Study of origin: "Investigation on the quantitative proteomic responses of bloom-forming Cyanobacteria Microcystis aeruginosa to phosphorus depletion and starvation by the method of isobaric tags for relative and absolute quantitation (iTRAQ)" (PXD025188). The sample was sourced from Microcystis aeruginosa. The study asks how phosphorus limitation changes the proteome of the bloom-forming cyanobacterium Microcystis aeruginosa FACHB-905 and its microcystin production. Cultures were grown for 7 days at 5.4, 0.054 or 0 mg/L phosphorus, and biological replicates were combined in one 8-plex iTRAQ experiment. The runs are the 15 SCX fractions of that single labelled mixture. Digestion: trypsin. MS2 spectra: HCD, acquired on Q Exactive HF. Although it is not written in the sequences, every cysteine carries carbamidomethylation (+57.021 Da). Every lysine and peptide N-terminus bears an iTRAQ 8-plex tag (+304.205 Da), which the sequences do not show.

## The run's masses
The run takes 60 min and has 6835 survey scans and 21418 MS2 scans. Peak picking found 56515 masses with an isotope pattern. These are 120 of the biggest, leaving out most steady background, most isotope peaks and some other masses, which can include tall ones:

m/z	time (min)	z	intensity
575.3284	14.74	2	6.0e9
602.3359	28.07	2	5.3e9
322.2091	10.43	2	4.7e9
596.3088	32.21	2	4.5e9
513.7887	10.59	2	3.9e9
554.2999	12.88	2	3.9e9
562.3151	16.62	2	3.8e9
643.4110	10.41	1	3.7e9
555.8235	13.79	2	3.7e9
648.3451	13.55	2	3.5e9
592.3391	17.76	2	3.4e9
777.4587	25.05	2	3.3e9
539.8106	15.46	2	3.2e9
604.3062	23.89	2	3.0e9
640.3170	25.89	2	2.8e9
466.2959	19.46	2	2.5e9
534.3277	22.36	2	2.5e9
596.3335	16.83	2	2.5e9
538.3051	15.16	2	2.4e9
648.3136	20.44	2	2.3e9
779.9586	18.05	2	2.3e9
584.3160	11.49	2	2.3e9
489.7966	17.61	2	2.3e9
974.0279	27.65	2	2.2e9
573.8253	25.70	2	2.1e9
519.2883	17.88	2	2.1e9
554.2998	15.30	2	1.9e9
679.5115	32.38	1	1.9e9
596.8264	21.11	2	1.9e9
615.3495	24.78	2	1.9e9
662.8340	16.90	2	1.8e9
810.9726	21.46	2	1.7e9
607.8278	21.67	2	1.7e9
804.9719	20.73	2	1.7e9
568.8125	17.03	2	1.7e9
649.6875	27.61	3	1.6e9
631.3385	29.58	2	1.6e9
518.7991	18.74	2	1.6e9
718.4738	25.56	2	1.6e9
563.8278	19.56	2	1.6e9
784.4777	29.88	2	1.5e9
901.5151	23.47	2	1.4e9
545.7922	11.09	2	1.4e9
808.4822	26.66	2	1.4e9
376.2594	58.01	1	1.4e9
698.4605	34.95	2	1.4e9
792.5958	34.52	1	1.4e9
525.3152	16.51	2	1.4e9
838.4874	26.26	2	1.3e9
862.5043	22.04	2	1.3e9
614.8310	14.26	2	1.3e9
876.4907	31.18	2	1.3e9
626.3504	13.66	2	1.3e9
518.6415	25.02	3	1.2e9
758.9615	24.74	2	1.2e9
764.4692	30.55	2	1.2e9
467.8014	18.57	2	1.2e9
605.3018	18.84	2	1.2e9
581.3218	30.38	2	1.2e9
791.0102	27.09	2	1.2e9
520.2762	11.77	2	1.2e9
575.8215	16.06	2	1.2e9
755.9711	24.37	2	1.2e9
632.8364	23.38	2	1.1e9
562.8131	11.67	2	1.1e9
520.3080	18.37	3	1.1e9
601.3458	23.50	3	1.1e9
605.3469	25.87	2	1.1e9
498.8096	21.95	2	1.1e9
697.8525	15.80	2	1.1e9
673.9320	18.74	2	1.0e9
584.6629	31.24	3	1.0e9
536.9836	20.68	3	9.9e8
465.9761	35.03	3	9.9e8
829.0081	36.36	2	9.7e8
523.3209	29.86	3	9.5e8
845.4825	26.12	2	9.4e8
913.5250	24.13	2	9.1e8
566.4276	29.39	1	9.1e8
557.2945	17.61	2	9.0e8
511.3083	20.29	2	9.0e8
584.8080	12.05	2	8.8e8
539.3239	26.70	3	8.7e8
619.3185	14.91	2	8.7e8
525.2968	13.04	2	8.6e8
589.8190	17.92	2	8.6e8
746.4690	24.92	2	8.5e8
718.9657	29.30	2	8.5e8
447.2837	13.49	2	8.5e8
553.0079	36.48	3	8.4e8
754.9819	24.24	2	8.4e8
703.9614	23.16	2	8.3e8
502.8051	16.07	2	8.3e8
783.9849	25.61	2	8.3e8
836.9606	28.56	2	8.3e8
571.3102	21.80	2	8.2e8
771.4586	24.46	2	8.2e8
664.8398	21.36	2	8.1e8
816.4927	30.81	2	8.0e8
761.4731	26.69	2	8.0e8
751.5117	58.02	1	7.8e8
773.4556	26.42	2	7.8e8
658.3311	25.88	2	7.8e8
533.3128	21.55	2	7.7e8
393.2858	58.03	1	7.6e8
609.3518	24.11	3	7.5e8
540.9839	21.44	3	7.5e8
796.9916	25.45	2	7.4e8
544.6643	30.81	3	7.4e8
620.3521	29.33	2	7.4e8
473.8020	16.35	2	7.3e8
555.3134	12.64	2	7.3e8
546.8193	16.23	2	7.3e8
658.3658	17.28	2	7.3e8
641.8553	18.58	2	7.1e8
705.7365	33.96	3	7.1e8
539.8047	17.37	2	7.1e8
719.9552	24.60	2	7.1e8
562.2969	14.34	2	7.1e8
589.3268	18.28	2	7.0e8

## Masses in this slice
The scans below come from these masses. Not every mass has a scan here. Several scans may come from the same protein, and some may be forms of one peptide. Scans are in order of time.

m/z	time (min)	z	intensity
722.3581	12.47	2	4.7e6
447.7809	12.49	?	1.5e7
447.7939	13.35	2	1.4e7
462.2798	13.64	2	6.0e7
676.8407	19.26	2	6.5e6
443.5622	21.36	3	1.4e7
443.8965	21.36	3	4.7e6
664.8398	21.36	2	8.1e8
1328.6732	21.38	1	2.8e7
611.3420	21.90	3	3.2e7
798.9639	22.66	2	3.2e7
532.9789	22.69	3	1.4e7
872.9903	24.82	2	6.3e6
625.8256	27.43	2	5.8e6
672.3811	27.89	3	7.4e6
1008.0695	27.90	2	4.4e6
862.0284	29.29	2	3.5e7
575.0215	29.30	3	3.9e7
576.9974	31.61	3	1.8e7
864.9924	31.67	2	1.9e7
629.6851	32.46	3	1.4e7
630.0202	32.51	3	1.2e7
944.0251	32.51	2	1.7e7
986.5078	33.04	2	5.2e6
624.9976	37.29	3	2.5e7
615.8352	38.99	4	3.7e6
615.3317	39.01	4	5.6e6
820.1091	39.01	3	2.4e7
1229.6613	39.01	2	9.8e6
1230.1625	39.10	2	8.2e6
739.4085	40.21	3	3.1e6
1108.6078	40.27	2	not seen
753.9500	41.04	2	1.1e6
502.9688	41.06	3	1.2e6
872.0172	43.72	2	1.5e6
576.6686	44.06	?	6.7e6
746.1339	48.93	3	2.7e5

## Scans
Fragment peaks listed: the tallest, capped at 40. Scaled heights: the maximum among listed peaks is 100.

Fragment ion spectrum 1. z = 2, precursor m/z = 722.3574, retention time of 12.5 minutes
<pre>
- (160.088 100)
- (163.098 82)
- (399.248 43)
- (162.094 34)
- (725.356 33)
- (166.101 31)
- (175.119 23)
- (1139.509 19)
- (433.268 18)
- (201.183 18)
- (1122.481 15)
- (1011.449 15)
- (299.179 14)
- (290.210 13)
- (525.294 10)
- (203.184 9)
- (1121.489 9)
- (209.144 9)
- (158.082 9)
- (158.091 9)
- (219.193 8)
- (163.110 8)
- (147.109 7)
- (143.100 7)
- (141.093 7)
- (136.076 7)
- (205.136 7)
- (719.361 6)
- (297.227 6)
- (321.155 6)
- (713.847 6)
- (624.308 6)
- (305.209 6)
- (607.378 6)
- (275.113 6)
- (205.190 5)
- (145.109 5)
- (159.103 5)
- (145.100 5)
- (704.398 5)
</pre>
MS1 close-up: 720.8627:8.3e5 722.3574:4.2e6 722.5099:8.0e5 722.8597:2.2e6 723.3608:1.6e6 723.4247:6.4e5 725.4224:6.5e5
Peak labels:
* 175.119 = y1 +R
* 624.308 = y5
* 725.356 = y6 +T
* 1011.449 = y9 +GND
* 433.268 = b1 +Q
* 719.361 = b4 +GND
* 158.091 = y1-NH3
* 321.155 = y2-NH3
* 713.847 = prec-NH3++
* 136.076 = imm Y
* 305.209 = intact tag
Peptide: QGNDTGTQYR
How sure: very likely

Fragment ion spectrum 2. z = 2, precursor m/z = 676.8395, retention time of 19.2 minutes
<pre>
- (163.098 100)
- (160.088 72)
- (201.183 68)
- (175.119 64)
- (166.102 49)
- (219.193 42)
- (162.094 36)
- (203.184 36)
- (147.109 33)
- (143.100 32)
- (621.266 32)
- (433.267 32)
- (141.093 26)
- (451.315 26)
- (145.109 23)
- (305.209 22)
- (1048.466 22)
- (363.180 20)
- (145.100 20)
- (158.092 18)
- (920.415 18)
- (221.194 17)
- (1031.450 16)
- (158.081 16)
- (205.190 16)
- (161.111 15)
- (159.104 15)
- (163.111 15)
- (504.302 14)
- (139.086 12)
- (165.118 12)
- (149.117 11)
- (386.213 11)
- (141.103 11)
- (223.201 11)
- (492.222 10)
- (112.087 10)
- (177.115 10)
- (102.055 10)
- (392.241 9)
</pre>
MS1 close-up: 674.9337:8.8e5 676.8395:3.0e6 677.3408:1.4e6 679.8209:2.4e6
Peak labels:
* 175.119 = y1 +R
* 363.180 = y3 +MG
* 492.222 = y4 +E
* 621.266 = y5 +E
* 920.415 = y8 +AID
* 433.267 = b1 +Q
* 504.302 = b2 +A
* 158.092 = y1-NH3
* 102.055 = imm E
* 112.087 = imm R-NH3
Peptide: QAIDEEMGR
How sure: near certain

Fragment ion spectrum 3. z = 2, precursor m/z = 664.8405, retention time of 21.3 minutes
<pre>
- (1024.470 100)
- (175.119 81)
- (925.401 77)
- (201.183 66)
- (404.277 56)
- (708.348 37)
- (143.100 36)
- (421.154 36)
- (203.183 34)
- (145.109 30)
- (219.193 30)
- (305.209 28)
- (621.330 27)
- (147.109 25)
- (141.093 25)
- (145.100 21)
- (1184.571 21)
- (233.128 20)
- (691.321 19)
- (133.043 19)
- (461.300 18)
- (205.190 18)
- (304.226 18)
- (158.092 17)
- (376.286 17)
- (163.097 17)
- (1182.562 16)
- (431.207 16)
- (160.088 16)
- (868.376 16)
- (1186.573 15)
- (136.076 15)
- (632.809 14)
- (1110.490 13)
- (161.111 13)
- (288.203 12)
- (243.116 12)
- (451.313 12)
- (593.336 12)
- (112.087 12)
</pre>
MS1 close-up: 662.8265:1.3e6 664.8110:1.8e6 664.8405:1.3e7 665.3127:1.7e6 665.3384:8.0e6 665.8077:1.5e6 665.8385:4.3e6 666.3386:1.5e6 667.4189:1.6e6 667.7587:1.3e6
Peak labels:
* 175.119 = y1 +R
* 288.203 = y2 +L
* 708.348 = y5 +PYC
* 868.376 = y6 +C
* 925.401 = y7 +G
* 404.277 = b1 +V
* 461.300 = b2 +G
* 621.330 = b3 +C
* 158.092 = y1-NH3
* 431.207 = y3-NH3
* 691.321 = y5-NH3
* 376.286 = a1
* 593.336 = a3
* 421.154 = CPY internal
* 112.087 = imm R-NH3
* 133.043 = imm C(cam)
* 136.076 = imm Y
* 305.209 = intact tag
Peptide: VGCPYCLR
How sure: near certain

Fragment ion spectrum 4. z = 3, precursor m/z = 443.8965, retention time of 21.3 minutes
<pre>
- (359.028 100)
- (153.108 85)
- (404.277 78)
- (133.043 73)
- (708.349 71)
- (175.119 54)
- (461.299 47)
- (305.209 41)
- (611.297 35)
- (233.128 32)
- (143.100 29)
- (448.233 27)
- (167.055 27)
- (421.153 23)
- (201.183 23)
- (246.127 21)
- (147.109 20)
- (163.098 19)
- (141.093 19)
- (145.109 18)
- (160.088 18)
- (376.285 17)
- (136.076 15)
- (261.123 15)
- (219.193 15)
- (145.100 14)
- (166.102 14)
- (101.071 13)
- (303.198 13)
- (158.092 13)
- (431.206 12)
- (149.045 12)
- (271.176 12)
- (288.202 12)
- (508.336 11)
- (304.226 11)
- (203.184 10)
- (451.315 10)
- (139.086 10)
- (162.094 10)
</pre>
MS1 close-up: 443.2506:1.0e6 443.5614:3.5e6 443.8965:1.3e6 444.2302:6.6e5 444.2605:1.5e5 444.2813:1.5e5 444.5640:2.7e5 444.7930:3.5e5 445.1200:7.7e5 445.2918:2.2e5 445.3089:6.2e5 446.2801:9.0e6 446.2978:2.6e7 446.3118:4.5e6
Peak labels:
* 175.119 = y1 +R
* 288.202 = y2 +L
* 448.233 = y3 +C
* 611.297 = y4 +Y
* 708.349 = y5 +P
* 404.277 = b1 +V
* 461.299 = b2 +G
* 158.092 = y1-NH3
* 271.176 = y2-NH3
* 431.206 = y3-NH3
* 376.285 = a1
* 421.153 = CPY internal
* 133.043 = imm C(cam)
* 136.076 = imm Y
Peptide: VGCPYCLR via the M+1 peak
How sure: near certain

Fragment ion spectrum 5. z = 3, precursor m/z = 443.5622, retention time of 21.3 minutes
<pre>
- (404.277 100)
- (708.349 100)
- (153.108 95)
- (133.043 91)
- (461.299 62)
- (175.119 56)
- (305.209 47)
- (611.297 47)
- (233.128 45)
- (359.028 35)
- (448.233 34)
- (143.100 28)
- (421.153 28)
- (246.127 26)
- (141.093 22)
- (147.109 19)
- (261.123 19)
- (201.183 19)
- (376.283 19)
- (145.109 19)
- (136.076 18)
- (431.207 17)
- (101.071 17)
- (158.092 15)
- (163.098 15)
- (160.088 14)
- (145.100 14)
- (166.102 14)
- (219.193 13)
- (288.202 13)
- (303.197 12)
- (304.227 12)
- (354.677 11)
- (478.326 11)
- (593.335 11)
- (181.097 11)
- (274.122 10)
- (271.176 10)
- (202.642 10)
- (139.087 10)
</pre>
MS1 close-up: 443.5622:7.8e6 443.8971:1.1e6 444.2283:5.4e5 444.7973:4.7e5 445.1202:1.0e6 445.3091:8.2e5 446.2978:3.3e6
Same neutral mass as scan 3, at another charge and at about the same time. The peaks in common include scan 3's b1, b2, y1, y2 and y5.
Peak labels:
* 175.119 = y1 +R
* 288.202 = y2 +L
* 448.233 = y3 +C
* 611.297 = y4 +Y
* 708.349 = y5 +P
* 354.677 = y5++
* 404.277 = b1 +V
* 461.299 = b2 +G
* 158.092 = y1-NH3
* 271.176 = y2-NH3
* 431.207 = y3-NH3
* 376.283 = a1
* 593.335 = a3
* 233.128 = PY-CO internal
* 246.127 = CL-CO internal
* 261.123 = PY internal
* 274.122 = CL internal
* 421.153 = CPY internal
* 133.043 = imm C(cam)
* 136.076 = imm Y
* 305.209 = intact tag
Peptide: VGCPYCLR
How sure: near certain

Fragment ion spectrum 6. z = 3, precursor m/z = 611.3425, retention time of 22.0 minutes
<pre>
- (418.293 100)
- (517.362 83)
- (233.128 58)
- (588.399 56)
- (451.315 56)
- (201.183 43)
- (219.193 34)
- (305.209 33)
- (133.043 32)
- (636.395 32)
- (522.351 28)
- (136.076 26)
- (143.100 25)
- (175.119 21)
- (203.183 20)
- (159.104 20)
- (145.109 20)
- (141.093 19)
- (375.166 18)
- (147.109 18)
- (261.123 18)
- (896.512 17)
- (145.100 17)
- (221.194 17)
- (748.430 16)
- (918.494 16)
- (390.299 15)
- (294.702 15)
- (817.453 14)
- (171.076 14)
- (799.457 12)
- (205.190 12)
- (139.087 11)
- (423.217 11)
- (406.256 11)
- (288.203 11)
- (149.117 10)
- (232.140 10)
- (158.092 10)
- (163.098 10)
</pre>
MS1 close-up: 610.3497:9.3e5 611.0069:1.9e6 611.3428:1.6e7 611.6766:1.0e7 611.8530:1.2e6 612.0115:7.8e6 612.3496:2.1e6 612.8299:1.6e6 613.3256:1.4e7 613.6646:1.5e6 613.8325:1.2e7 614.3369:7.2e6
Peak labels:
* 451.315 = y1 +K
* 522.351 = y2 +A
* 636.395 = y3 +N
* 799.457 = y4 +Y
* 896.512 = y5 +P
* 418.293 = b1 +I
* 517.362 = b2 +V
* 588.399 = b3 +A
* 748.430 = b4 +C
* 817.453 = b5-H2O
* 918.494 = b6-H2O
* 390.299 = a1
* 233.128 = PY-CO internal
* 261.123 = PY internal
* 375.166 = PYN internal
* 133.043 = imm C(cam)
* 136.076 = imm Y
* 305.209 = intact tag
Peptide: IVACSTPYNAK
How sure: near certain

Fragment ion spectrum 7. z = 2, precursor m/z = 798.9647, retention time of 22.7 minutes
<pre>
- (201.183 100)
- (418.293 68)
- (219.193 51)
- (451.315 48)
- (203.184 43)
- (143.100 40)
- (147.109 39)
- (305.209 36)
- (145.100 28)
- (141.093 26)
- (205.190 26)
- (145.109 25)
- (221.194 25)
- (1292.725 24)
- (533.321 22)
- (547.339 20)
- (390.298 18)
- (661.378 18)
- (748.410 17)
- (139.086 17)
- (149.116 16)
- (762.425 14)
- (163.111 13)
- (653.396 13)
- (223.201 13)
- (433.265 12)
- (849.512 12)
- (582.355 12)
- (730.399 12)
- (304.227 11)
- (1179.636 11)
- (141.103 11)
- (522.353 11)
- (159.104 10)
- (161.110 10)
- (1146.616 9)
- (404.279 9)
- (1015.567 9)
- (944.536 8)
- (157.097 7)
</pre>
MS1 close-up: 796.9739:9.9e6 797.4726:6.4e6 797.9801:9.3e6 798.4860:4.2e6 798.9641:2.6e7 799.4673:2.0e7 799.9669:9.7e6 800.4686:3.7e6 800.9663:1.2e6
Peak labels:
* 451.315 = y1 +K
* 582.355 = y2 +M
* 653.396 = y3 +A
* 849.512 = y5 +PV
* 1179.636 = y8 +ENS
* 418.293 = b1 +I
* 547.339 = b2 +E
* 661.378 = b3 +N
* 748.410 = b4 +S
* 944.536 = b6 +PV
* 1015.567 = b7 +A
* 1146.616 = b8 +M
* 730.399 = b4-H2O
* 390.298 = a1
* 305.209 = intact tag
Peptide: IENSPVAMK
How sure: very likely

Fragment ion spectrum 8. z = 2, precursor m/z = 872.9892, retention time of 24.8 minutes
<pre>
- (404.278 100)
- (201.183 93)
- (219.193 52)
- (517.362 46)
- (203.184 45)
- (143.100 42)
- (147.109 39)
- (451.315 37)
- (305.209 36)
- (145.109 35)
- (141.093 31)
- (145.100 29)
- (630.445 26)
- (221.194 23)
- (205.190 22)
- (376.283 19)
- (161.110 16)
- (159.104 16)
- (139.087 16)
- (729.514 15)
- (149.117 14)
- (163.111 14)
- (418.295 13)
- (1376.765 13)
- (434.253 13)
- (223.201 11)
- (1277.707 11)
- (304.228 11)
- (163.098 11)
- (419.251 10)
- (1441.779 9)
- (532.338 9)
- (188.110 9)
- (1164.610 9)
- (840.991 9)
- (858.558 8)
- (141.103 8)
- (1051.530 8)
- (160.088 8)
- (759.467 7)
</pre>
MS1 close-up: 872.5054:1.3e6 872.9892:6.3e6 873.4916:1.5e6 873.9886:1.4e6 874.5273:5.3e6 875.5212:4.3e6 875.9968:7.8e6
Peak labels:
* 451.315 = y1 +K
* 404.278 = b1 +V
* 517.362 = b2 +I
* 630.445 = b3 +I
* 729.514 = b4 +V
* 858.558 = b5 +E
* 1051.530 = y6-CH4SO
* 1164.610 = y7-CH4SO
* 1277.707 = y8-CH4SO
* 376.283 = a1
* 840.991 = prec-CH4SO++
* 305.209 = intact tag
Peptide: VIIVEECM[Oxidation]K
How sure: near certain

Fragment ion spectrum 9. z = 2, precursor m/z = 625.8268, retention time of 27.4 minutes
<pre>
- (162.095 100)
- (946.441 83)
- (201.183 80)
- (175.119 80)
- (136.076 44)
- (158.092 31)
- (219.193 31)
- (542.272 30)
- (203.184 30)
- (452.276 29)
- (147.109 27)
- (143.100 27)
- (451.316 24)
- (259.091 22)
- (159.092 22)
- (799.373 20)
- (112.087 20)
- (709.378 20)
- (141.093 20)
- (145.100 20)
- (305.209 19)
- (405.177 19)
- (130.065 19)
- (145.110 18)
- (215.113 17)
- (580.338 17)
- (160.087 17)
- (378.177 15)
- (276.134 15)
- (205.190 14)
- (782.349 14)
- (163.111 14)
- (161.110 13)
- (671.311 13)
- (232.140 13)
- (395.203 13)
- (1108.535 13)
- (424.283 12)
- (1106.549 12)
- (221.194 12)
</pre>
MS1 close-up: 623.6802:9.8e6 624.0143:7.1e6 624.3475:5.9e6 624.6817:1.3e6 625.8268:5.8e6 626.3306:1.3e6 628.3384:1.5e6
Peak labels:
* 175.119 = y1 +R
* 232.140 = y2 +G
* 395.203 = y3 +Y
* 542.272 = y4 +F
* 671.311 = y5 +E
* 799.373 = y6 +Q
* 452.276 = b1 +F
* 580.338 = b2 +Q
* 709.378 = b3 +E
* 158.092 = y1-NH3
* 215.113 = y2-NH3
* 378.177 = y3-NH3
* 782.349 = y6-NH3
* 424.283 = a1
* 405.177 = QEF internal
* 112.087 = imm R-NH3
* 136.076 = imm Y
Peptide: FQEFYGR
How sure: near certain

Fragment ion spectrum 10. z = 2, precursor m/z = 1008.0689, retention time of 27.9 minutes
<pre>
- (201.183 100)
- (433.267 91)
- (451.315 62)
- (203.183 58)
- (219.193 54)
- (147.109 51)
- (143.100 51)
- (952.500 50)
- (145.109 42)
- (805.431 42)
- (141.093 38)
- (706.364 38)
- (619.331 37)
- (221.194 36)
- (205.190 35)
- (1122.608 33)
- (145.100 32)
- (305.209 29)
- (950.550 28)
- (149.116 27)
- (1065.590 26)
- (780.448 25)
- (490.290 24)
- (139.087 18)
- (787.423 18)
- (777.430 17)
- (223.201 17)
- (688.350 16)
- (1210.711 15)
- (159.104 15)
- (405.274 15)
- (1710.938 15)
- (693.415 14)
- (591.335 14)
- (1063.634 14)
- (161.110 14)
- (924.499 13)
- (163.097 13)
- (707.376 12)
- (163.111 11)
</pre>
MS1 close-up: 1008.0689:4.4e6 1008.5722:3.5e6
Peak labels:
* 451.315 = y1 +K
* 693.415 = y3 +NQ
* 780.448 = y4 +S
* 950.550 = y6 +GI
* 1063.634 = y7 +L
* 1210.711 = y8 +F
* 433.267 = b1 +Q
* 490.290 = b2 +G
* 619.331 = b3 +E
* 706.364 = b4 +S
* 805.431 = b5 +V
* 952.500 = b6 +F
* 1065.590 = b7 +L
* 1122.608 = b8 +G
* 688.350 = b4-H2O
* 787.423 = b5-H2O
* 405.274 = a1
* 591.335 = a3
* 924.499 = a6
* 305.209 = intact tag
Peptide: QGESVFLGISNQK
How sure: near certain

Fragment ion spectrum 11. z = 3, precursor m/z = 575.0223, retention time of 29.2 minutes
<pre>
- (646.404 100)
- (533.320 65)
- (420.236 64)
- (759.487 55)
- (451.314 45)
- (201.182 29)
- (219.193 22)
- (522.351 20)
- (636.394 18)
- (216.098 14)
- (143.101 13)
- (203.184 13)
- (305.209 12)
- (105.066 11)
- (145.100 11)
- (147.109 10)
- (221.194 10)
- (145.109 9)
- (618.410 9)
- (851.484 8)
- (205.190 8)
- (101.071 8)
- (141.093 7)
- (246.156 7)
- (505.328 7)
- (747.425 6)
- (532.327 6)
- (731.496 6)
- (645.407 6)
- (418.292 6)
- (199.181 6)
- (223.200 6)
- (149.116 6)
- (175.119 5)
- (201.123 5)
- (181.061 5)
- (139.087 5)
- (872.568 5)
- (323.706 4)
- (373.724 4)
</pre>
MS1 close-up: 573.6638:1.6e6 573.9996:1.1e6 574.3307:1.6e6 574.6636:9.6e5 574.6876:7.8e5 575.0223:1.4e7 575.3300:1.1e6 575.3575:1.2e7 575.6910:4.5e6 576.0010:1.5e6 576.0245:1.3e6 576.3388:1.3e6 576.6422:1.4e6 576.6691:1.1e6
Peak labels:
* 451.314 = y1 +K
* 522.351 = y2 +A
* 636.394 = y3 +N
* 851.484 = y5 +SQ
* 420.236 = b1 +D
* 533.320 = b2 +I
* 646.404 = b3 +L
* 759.487 = b4 +L
* 872.568 = b5 +I
* 747.425 = y4-NH3
* 505.328 = a2
* 618.410 = a3
* 731.496 = a4
* 201.123 = IS internal
* 216.098 = SQ internal
* 101.071 = imm Q
* 305.209 = intact tag
Peptide: DILLISQNAK
How sure: near certain

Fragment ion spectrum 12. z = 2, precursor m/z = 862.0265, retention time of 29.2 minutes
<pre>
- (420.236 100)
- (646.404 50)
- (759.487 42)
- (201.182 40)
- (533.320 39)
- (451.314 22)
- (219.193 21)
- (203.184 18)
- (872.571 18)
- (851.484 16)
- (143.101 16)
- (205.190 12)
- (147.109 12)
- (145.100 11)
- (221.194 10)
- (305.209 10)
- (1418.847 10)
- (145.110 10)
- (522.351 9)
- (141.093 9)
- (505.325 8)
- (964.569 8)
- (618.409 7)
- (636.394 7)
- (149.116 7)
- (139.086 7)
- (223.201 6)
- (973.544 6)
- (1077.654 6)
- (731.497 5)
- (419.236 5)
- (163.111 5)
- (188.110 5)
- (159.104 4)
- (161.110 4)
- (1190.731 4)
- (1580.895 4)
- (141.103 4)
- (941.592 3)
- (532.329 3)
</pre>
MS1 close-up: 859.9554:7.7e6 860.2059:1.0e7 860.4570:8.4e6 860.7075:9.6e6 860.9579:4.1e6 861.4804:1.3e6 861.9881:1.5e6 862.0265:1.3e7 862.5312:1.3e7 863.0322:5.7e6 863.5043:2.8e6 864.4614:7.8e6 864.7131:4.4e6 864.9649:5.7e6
Same neutral mass as scan 11, in a different charge state and at about the same time. Recurring here: scan 11's b2, b3, b4, b5, y1, y2, y3 and y5.
Peak labels:
* 451.314 = y1 +K
* 522.351 = y2 +A
* 636.394 = y3 +N
* 851.484 = y5 +SQ
* 964.569 = y6 +I
* 1077.654 = y7 +L
* 1190.731 = y8 +L
* 420.236 = b1 +D
* 533.320 = b2 +I
* 646.404 = b3 +L
* 759.487 = b4 +L
* 872.571 = b5 +I
* 941.592 = b6-H2O
* 505.325 = a2
* 618.409 = a3
* 731.497 = a4
* 305.209 = intact tag
Peptide: DILLISQNAK
How sure: near certain

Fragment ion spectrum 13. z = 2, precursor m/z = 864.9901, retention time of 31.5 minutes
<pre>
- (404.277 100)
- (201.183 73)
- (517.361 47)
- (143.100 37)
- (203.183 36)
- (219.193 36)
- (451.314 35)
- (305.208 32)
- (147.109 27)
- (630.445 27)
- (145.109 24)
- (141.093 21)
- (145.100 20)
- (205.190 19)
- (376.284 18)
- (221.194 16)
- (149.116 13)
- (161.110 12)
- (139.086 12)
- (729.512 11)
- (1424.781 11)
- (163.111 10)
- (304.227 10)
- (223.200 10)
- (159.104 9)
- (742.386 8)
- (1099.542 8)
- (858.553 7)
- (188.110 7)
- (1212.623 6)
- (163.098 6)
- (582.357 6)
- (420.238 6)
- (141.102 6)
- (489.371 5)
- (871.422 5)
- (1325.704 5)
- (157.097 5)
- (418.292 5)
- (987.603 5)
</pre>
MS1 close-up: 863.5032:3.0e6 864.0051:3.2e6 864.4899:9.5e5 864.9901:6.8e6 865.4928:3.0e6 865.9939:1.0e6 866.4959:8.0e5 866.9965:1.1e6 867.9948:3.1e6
Compared with scan 8, this peptide measures about 16.00 Da lighter. Shared peaks include scan 8's b1, b2, b3, b4, b5 and y1.
Peak labels:
* 451.314 = y1 +K
* 582.357 = y2 +M
* 742.386 = y3 +C
* 871.422 = y4 +E
* 1099.542 = y6 +VE
* 1212.623 = y7 +I
* 1325.704 = y8 +I
* 404.277 = b1 +V
* 517.361 = b2 +I
* 630.445 = b3 +I
* 729.512 = b4 +V
* 858.553 = b5 +E
* 987.603 = b6 +E
* 376.284 = a1
* 489.371 = a2
* 305.208 = intact tag
Peptide: VIIVEECMK
How sure: near certain

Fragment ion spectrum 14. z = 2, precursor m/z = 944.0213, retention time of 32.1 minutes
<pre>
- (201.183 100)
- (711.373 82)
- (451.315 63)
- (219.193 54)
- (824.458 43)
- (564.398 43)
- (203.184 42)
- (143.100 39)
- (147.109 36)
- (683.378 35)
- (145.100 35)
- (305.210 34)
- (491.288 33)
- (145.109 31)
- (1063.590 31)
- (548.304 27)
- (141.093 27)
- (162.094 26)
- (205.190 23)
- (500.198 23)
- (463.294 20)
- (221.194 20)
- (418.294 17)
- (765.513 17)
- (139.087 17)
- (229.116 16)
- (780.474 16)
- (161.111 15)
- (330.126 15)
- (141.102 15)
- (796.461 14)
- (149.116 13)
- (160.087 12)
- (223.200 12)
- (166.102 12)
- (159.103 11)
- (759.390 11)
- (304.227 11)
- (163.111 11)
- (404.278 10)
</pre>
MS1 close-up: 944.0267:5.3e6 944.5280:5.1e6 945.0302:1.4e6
Peak labels:
* 451.315 = y1 +K
* 564.398 = y2 +I
* 780.474 = y4 +TD
* 1063.590 = y7 +PAD
* 491.288 = b1 +W
* 548.304 = b2 +G
* 711.373 = b3 +Y
* 824.458 = b4 +I
* 463.294 = a1
* 683.378 = a3
* 796.461 = a4
* 500.198 = PADTD internal
* 305.210 = intact tag
Peptide: WGYIPADTDIK
How sure: near certain

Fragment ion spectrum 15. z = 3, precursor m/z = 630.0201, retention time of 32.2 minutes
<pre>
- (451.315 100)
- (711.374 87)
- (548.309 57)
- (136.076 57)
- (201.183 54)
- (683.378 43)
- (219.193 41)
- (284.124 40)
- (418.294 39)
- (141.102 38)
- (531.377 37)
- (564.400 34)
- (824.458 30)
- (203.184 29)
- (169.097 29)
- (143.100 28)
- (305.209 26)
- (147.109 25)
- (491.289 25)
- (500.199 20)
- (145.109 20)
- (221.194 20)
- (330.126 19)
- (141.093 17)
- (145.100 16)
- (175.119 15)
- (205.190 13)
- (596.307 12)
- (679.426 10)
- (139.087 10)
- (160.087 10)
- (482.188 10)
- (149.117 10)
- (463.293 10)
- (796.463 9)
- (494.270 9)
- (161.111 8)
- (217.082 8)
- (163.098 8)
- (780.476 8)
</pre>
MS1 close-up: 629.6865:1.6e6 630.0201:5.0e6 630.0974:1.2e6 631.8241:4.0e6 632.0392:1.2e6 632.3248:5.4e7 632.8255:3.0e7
Peak labels:
* 451.315 = y1 +K
* 564.400 = y2 +I
* 679.426 = y3 +D
* 780.476 = y4 +T
* 491.289 = b1 +W
* 548.309 = b2 +G
* 711.374 = b3 +Y
* 824.458 = b4 +I
* 463.293 = a1
* 683.378 = a3
* 796.463 = a4
* 141.102 = PA-CO internal
* 169.097 = PA internal
* 217.082 = DT internal
* 284.124 = PAD internal
* 500.199 = PADTD internal
* 136.076 = imm Y
* 305.209 = intact tag
Peptide: WGYIPADTDIK via the M+1 peak
How sure: near certain

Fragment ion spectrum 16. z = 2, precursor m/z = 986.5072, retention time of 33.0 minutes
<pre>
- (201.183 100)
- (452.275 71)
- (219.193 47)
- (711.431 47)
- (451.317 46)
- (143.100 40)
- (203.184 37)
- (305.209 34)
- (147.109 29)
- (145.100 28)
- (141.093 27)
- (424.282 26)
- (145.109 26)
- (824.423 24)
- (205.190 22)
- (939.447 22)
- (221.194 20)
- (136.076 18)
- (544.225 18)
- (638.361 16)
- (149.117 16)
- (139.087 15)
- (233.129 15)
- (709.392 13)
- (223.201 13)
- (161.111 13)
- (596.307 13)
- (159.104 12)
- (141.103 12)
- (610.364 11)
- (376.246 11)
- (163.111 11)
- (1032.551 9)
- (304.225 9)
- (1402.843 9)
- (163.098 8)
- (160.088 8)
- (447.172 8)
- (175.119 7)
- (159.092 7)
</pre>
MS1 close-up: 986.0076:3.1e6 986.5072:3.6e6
Peak labels:
* 451.317 = y1 +K
* 711.431 = y3 +PY
* 1032.551 = y6 +ASY
* 452.275 = b1 +F
* 638.361 = b2 +W
* 709.392 = b3 +A
* 824.423 = b4 +D
* 939.447 = b5 +N[Deamidated]
* 424.282 = a1
* 610.364 = a2
* 136.076 = imm Y
* 159.092 = imm W
* 305.209 = intact tag
Peptide: FWADN[Deamidated]ASYPYK via the M+1 peak
How sure: very likely

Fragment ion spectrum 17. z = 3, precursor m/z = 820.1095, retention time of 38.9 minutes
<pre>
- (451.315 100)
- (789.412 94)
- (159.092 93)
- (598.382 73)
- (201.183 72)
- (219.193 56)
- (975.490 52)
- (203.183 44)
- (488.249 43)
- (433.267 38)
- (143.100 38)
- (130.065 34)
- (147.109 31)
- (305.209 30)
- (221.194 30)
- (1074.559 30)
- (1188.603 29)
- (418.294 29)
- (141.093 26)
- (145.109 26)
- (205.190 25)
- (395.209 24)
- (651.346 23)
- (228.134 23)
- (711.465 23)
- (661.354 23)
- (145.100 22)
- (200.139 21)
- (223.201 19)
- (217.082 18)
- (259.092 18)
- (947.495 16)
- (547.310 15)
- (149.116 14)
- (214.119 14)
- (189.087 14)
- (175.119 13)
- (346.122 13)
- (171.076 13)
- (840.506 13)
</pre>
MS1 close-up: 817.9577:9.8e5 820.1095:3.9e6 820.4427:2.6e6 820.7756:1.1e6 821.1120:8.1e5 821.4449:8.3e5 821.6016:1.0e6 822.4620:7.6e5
Peak labels:
* 451.315 = y1 +K
* 598.382 = y2 +F
* 711.465 = y3 +L
* 840.506 = y4 +E
* 433.267 = b1 +Q
* 547.310 = b2 +N
* 661.354 = b3 +N
* 789.412 = b4 +Q
* 975.490 = b5 +W
* 1074.559 = b6 +V
* 1188.603 = b7 +N
* 947.495 = y13-H2O++
* 171.076 = TS-H2O internal
* 189.087 = TS internal
* 200.139 = NI-CO internal
* 214.119 = VN internal
* 217.082 = SE internal
* 228.134 = NI internal
* 259.092 = EE internal
* 346.122 = SEE internal
* 159.092 = imm W
* 305.209 = intact tag
Peptide: QNNQWVNITSEELFK
How sure: near certain

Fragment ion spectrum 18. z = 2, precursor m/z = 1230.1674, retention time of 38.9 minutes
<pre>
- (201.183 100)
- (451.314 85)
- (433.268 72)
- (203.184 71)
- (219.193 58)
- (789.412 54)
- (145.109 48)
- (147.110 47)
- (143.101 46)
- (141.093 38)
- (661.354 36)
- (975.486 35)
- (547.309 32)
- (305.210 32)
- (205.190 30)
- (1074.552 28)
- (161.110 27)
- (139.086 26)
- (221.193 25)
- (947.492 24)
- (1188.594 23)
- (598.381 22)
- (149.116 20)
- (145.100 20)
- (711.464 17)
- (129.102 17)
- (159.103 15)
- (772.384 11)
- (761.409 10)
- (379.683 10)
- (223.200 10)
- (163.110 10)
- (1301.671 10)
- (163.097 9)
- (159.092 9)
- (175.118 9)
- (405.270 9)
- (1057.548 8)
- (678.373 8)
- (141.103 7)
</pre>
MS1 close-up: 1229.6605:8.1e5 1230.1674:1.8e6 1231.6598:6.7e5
Peak labels:
* 451.314 = y1 +K
* 598.381 = y2 +F
* 711.464 = y3 +L
* 433.268 = b1 +Q
* 547.309 = b2 +N
* 661.354 = b3 +N
* 789.412 = b4 +Q
* 975.486 = b5 +W
* 1074.552 = b6 +V
* 1188.594 = b7 +N
* 1301.671 = b8 +I
* 947.492 = y13-H2O++
* 772.384 = b4-NH3
* 405.270 = a1
* 761.409 = a4
* 159.092 = imm W
* 305.210 = intact tag
Peptide: QNNQWVNITSEELFK via the M+1 peak
How sure: near certain

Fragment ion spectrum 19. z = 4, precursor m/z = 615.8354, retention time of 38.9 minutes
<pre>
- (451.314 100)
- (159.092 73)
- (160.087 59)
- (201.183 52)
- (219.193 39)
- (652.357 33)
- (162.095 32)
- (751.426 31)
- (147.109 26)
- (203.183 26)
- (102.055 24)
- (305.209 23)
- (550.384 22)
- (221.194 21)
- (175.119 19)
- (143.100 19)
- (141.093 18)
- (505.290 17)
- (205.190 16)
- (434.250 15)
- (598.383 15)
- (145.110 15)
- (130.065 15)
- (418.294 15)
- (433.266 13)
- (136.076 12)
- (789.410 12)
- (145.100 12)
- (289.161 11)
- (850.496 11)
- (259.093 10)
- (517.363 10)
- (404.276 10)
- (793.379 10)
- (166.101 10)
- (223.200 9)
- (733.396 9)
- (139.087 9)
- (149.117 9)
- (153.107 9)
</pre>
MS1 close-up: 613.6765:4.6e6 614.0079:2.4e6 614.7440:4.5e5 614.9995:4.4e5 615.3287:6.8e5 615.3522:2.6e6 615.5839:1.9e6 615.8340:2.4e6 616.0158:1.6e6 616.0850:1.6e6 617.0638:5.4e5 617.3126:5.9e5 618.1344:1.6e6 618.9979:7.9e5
Peak labels:
* 451.314 = y1 +K
* 598.383 = y2 +F
* 433.266 = b1 +Q
* 789.410 = b4 +NNQ
* 102.055 = imm E
* 159.092 = imm W
Peptide: QNNQWVNITSEELFK via the M+2 peak
How sure: toss-up

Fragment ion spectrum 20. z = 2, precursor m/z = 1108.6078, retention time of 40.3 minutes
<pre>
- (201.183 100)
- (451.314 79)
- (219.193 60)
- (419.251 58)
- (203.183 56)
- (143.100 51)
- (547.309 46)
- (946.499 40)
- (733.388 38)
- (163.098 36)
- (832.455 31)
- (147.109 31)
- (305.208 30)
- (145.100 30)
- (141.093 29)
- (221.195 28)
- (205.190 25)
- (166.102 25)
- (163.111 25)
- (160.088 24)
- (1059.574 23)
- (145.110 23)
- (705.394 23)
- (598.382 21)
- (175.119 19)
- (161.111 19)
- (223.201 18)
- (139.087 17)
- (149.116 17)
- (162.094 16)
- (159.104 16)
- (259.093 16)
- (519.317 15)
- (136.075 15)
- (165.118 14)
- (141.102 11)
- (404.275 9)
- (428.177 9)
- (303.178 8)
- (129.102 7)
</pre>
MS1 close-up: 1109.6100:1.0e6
Compared with scan 17, this peptide measures about 242.11 Da lighter. Recurring here: that scan's y1 and y2. Shifted by that mass: scan 17's b3 to 419.251 (b1 here), b4 to 547.309 (b2 here), b5 to 733.388 (b3 here), b6 to 832.455 (b4 here), b7 to 946.499 (b5 here).
Peak labels:
* 451.314 = y1 +K
* 598.382 = y2 +F
* 419.251 = b1 +N
* 547.309 = b2 +Q
* 733.388 = b3 +W
* 832.455 = b4 +V
* 946.499 = b5 +N
* 1059.574 = b6 +I
* 519.317 = a2
* 705.394 = a3
* 305.208 = intact tag
Peptide: NQWVNITSEELFK
How sure: near certain

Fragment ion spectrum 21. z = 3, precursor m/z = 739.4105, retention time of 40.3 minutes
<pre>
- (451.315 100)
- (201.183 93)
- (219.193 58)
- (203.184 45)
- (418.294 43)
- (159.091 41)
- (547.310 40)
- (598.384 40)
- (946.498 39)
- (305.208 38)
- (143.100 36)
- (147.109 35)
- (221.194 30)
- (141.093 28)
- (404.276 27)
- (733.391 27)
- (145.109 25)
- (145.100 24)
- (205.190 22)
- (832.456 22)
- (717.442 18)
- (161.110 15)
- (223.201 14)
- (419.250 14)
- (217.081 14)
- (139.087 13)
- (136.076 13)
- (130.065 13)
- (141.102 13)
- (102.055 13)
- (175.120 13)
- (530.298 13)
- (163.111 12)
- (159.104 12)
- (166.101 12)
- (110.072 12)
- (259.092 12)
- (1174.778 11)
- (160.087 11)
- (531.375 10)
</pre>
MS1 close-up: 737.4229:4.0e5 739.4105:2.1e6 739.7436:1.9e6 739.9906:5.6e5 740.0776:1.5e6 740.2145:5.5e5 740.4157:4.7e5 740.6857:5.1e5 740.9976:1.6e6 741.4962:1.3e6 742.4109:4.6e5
Same neutral mass as scan 20, in a different charge state and at about the same time. Shared peaks include that scan's b1, b2, b3, b4, b5, y1 and y2.
Peak labels:
* 451.315 = y1 +K
* 598.384 = y2 +F
* 419.250 = b1 +N
* 547.310 = b2 +Q
* 733.391 = b3 +W
* 832.456 = b4 +V
* 946.498 = b5 +N
* 102.055 = imm E
* 159.091 = imm W
* 305.208 = intact tag
Peptide: NQWVNITSEELFK
How sure: near certain

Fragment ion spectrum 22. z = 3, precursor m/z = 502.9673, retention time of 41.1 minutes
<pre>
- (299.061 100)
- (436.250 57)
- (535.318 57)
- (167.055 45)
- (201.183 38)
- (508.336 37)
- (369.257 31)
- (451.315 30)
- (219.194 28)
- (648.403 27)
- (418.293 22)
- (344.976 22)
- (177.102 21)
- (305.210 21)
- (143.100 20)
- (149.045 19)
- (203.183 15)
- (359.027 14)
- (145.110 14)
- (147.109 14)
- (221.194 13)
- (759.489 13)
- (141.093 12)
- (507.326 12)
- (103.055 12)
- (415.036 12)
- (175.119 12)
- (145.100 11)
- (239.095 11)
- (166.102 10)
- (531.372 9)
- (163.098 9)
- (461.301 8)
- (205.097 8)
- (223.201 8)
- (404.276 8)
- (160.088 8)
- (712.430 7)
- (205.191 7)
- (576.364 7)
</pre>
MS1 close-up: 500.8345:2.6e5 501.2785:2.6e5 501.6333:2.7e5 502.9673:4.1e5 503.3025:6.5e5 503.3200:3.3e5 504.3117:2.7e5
Peak labels:
* 451.315 = y1 +K
* 508.336 = y2 +G
* 712.430 = y4 +GF
* 436.250 = b1 +M
* 535.318 = b2 +V
* 648.403 = b3 +L
* 507.326 = a2
* 305.210 = intact tag
Peptide: MVLFGFGK
How sure: near certain

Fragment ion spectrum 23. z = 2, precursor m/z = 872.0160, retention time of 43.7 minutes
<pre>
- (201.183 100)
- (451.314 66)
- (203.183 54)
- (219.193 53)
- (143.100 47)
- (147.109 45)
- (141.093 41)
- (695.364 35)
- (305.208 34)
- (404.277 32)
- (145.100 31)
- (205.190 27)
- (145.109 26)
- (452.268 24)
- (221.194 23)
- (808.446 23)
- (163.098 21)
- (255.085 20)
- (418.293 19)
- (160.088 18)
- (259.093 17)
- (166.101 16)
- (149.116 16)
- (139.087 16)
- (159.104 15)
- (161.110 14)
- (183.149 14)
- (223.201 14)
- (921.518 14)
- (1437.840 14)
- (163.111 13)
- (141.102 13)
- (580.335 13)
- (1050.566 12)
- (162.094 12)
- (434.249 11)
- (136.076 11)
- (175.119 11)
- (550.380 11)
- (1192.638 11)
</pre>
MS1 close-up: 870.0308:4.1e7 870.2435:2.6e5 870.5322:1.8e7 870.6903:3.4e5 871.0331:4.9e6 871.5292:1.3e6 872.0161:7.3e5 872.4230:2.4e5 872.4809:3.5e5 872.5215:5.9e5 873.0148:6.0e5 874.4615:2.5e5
Peak labels:
* 451.314 = y1 +K
* 550.380 = y2 +V
* 580.335 = b2 +FQ
* 695.364 = b3 +D
* 808.446 = b4 +L
* 921.518 = b5 +L
* 1050.566 = b6 +E
* 1192.638 = b8 +AA
* 305.208 = intact tag
Peptide: FQDLLEAAVK via the M+1 peak
How sure: near certain

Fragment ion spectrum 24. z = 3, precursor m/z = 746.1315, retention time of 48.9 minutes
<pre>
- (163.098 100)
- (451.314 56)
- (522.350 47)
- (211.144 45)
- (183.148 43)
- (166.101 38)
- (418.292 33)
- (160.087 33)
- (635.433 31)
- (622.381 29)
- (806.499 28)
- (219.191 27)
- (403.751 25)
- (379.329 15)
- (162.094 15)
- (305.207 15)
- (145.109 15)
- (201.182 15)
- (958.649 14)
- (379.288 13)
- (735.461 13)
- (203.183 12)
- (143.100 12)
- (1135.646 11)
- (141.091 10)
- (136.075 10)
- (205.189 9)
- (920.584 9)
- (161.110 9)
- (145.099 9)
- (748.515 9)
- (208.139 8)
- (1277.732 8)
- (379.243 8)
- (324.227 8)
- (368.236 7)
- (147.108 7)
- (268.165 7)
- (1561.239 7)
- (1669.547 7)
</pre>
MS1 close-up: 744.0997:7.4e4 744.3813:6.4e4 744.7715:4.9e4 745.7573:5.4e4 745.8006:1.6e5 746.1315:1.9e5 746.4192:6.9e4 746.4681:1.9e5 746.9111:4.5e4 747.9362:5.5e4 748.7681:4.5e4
Peak labels:
* 451.314 = y1 +K
* 522.350 = y2 +A
* 635.433 = y3 +I
* 748.515 = y4 +I
* 958.649 = y6 +PL
* 418.292 = b1 +L
* 622.381 = b3 +GF
* 735.461 = b4 +I
* 806.499 = b5 +A
* 1135.646 = b8 +LTD
* 1277.732 = b10 +AA
* 324.227 = PLI internal
* 305.207 = intact tag
Peptide: LGFIALTDAAPLIIAK via the M+1 peak
How sure: near certain

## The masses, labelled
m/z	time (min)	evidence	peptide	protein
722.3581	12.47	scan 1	QGNDTGTQYR	msrA
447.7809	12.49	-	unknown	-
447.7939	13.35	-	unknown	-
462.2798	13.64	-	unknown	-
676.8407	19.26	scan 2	QAIDEEMGR	acoB
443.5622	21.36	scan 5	VGCPYCLR	Putative peroxiredoxin (B0JLA1)
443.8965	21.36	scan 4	VGCPYCLR via the M+1 peak	Putative peroxiredoxin (B0JLA1)
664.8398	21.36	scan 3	VGCPYCLR	Putative peroxiredoxin (B0JLA1)
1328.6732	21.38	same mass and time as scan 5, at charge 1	VGCPYCLR	Putative peroxiredoxin (B0JLA1)
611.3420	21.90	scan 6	IVACSTPYNAK	acoB
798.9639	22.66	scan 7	IENSPVAMK	Nitrate transport protein (B0JUB4)
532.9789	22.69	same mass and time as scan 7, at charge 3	IENSPVAMK	Nitrate transport protein (B0JUB4)
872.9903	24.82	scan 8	VIIVEECM[Oxidation]K	acoB
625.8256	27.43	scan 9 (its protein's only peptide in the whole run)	FQEFYGR	Thioredoxin family protein (B0JRS7) (rests on one peptide)
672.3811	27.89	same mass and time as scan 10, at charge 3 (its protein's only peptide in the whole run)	QGESVFLGISNQK	proA (rests on one peptide)
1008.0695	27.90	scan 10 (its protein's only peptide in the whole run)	QGESVFLGISNQK	proA (rests on one peptide)
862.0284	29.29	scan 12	DILLISQNAK	-
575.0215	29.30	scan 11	DILLISQNAK	-
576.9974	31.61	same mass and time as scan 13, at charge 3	VIIVEECMK	acoB
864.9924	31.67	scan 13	VIIVEECMK	acoB
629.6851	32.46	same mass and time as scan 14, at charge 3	WGYIPADTDIK	Nitrate transport protein (B0JUB4)
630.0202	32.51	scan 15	WGYIPADTDIK via the M+1 peak	Nitrate transport protein (B0JUB4)
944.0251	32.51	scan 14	WGYIPADTDIK	Nitrate transport protein (B0JUB4)
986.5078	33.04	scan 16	FWADN[Deamidated]ASYPYK via the M+1 peak	Nitrate transport protein (B0JUB4)
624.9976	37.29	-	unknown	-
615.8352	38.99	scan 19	QNNQWVNITSEELFK via the M+2 peak (uncertain)	Putative peroxiredoxin (B0JLA1), if the peptide is right
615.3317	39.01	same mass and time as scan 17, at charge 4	QNNQWVNITSEELFK	Putative peroxiredoxin (B0JLA1)
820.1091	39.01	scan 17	QNNQWVNITSEELFK	Putative peroxiredoxin (B0JLA1)
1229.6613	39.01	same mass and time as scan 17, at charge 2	QNNQWVNITSEELFK	Putative peroxiredoxin (B0JLA1)
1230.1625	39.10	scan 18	QNNQWVNITSEELFK via the M+1 peak	Putative peroxiredoxin (B0JLA1)
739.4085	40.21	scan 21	NQWVNITSEELFK	Putative peroxiredoxin (B0JLA1)
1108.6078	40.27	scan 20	NQWVNITSEELFK	Putative peroxiredoxin (B0JLA1)
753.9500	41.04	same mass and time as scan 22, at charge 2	MVLFGFGK	msrA
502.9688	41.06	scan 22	MVLFGFGK	msrA
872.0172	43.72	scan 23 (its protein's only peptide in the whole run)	FQDLLEAAVK via the M+1 peak	CHAT domain-containing protein (B0JVB8) (rests on one peptide)
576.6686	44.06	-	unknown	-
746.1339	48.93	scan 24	LGFIALTDAAPLIIAK via the M+1 peak	Nitrate transport protein (B0JUB4)

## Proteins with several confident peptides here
- Scans 1 and 22: 2 peptides of Peptide methionine sulfoxide reductase MsrA (msrA, B0JW73). These scans cover residues 1-8 and 131-140 of its 220 residues.
- Scans 2, 6, 8 and 13: 3 peptides of Pyruvate dehydrogenase E1 component beta subunit (acoB, B0JP73). These scans cover residues 12-20, 145-155 and 256-264 of its 327 residues.
- Scans 3, 4, 5, 17, 18, 20 and 21: 3 peptides of Putative peroxiredoxin (MAE_62780, B0JLA1). These scans cover residues 19-33 and 179-186 of its 243 residues. Scan 19 may belong here too.
- Scans 7, 14, 15, 16 and 24: 4 peptides of Nitrate transport protein (MAE_14800, B0JUB4). These scans cover residues 60-75, 338-357 and 370-380 of its 440 residues.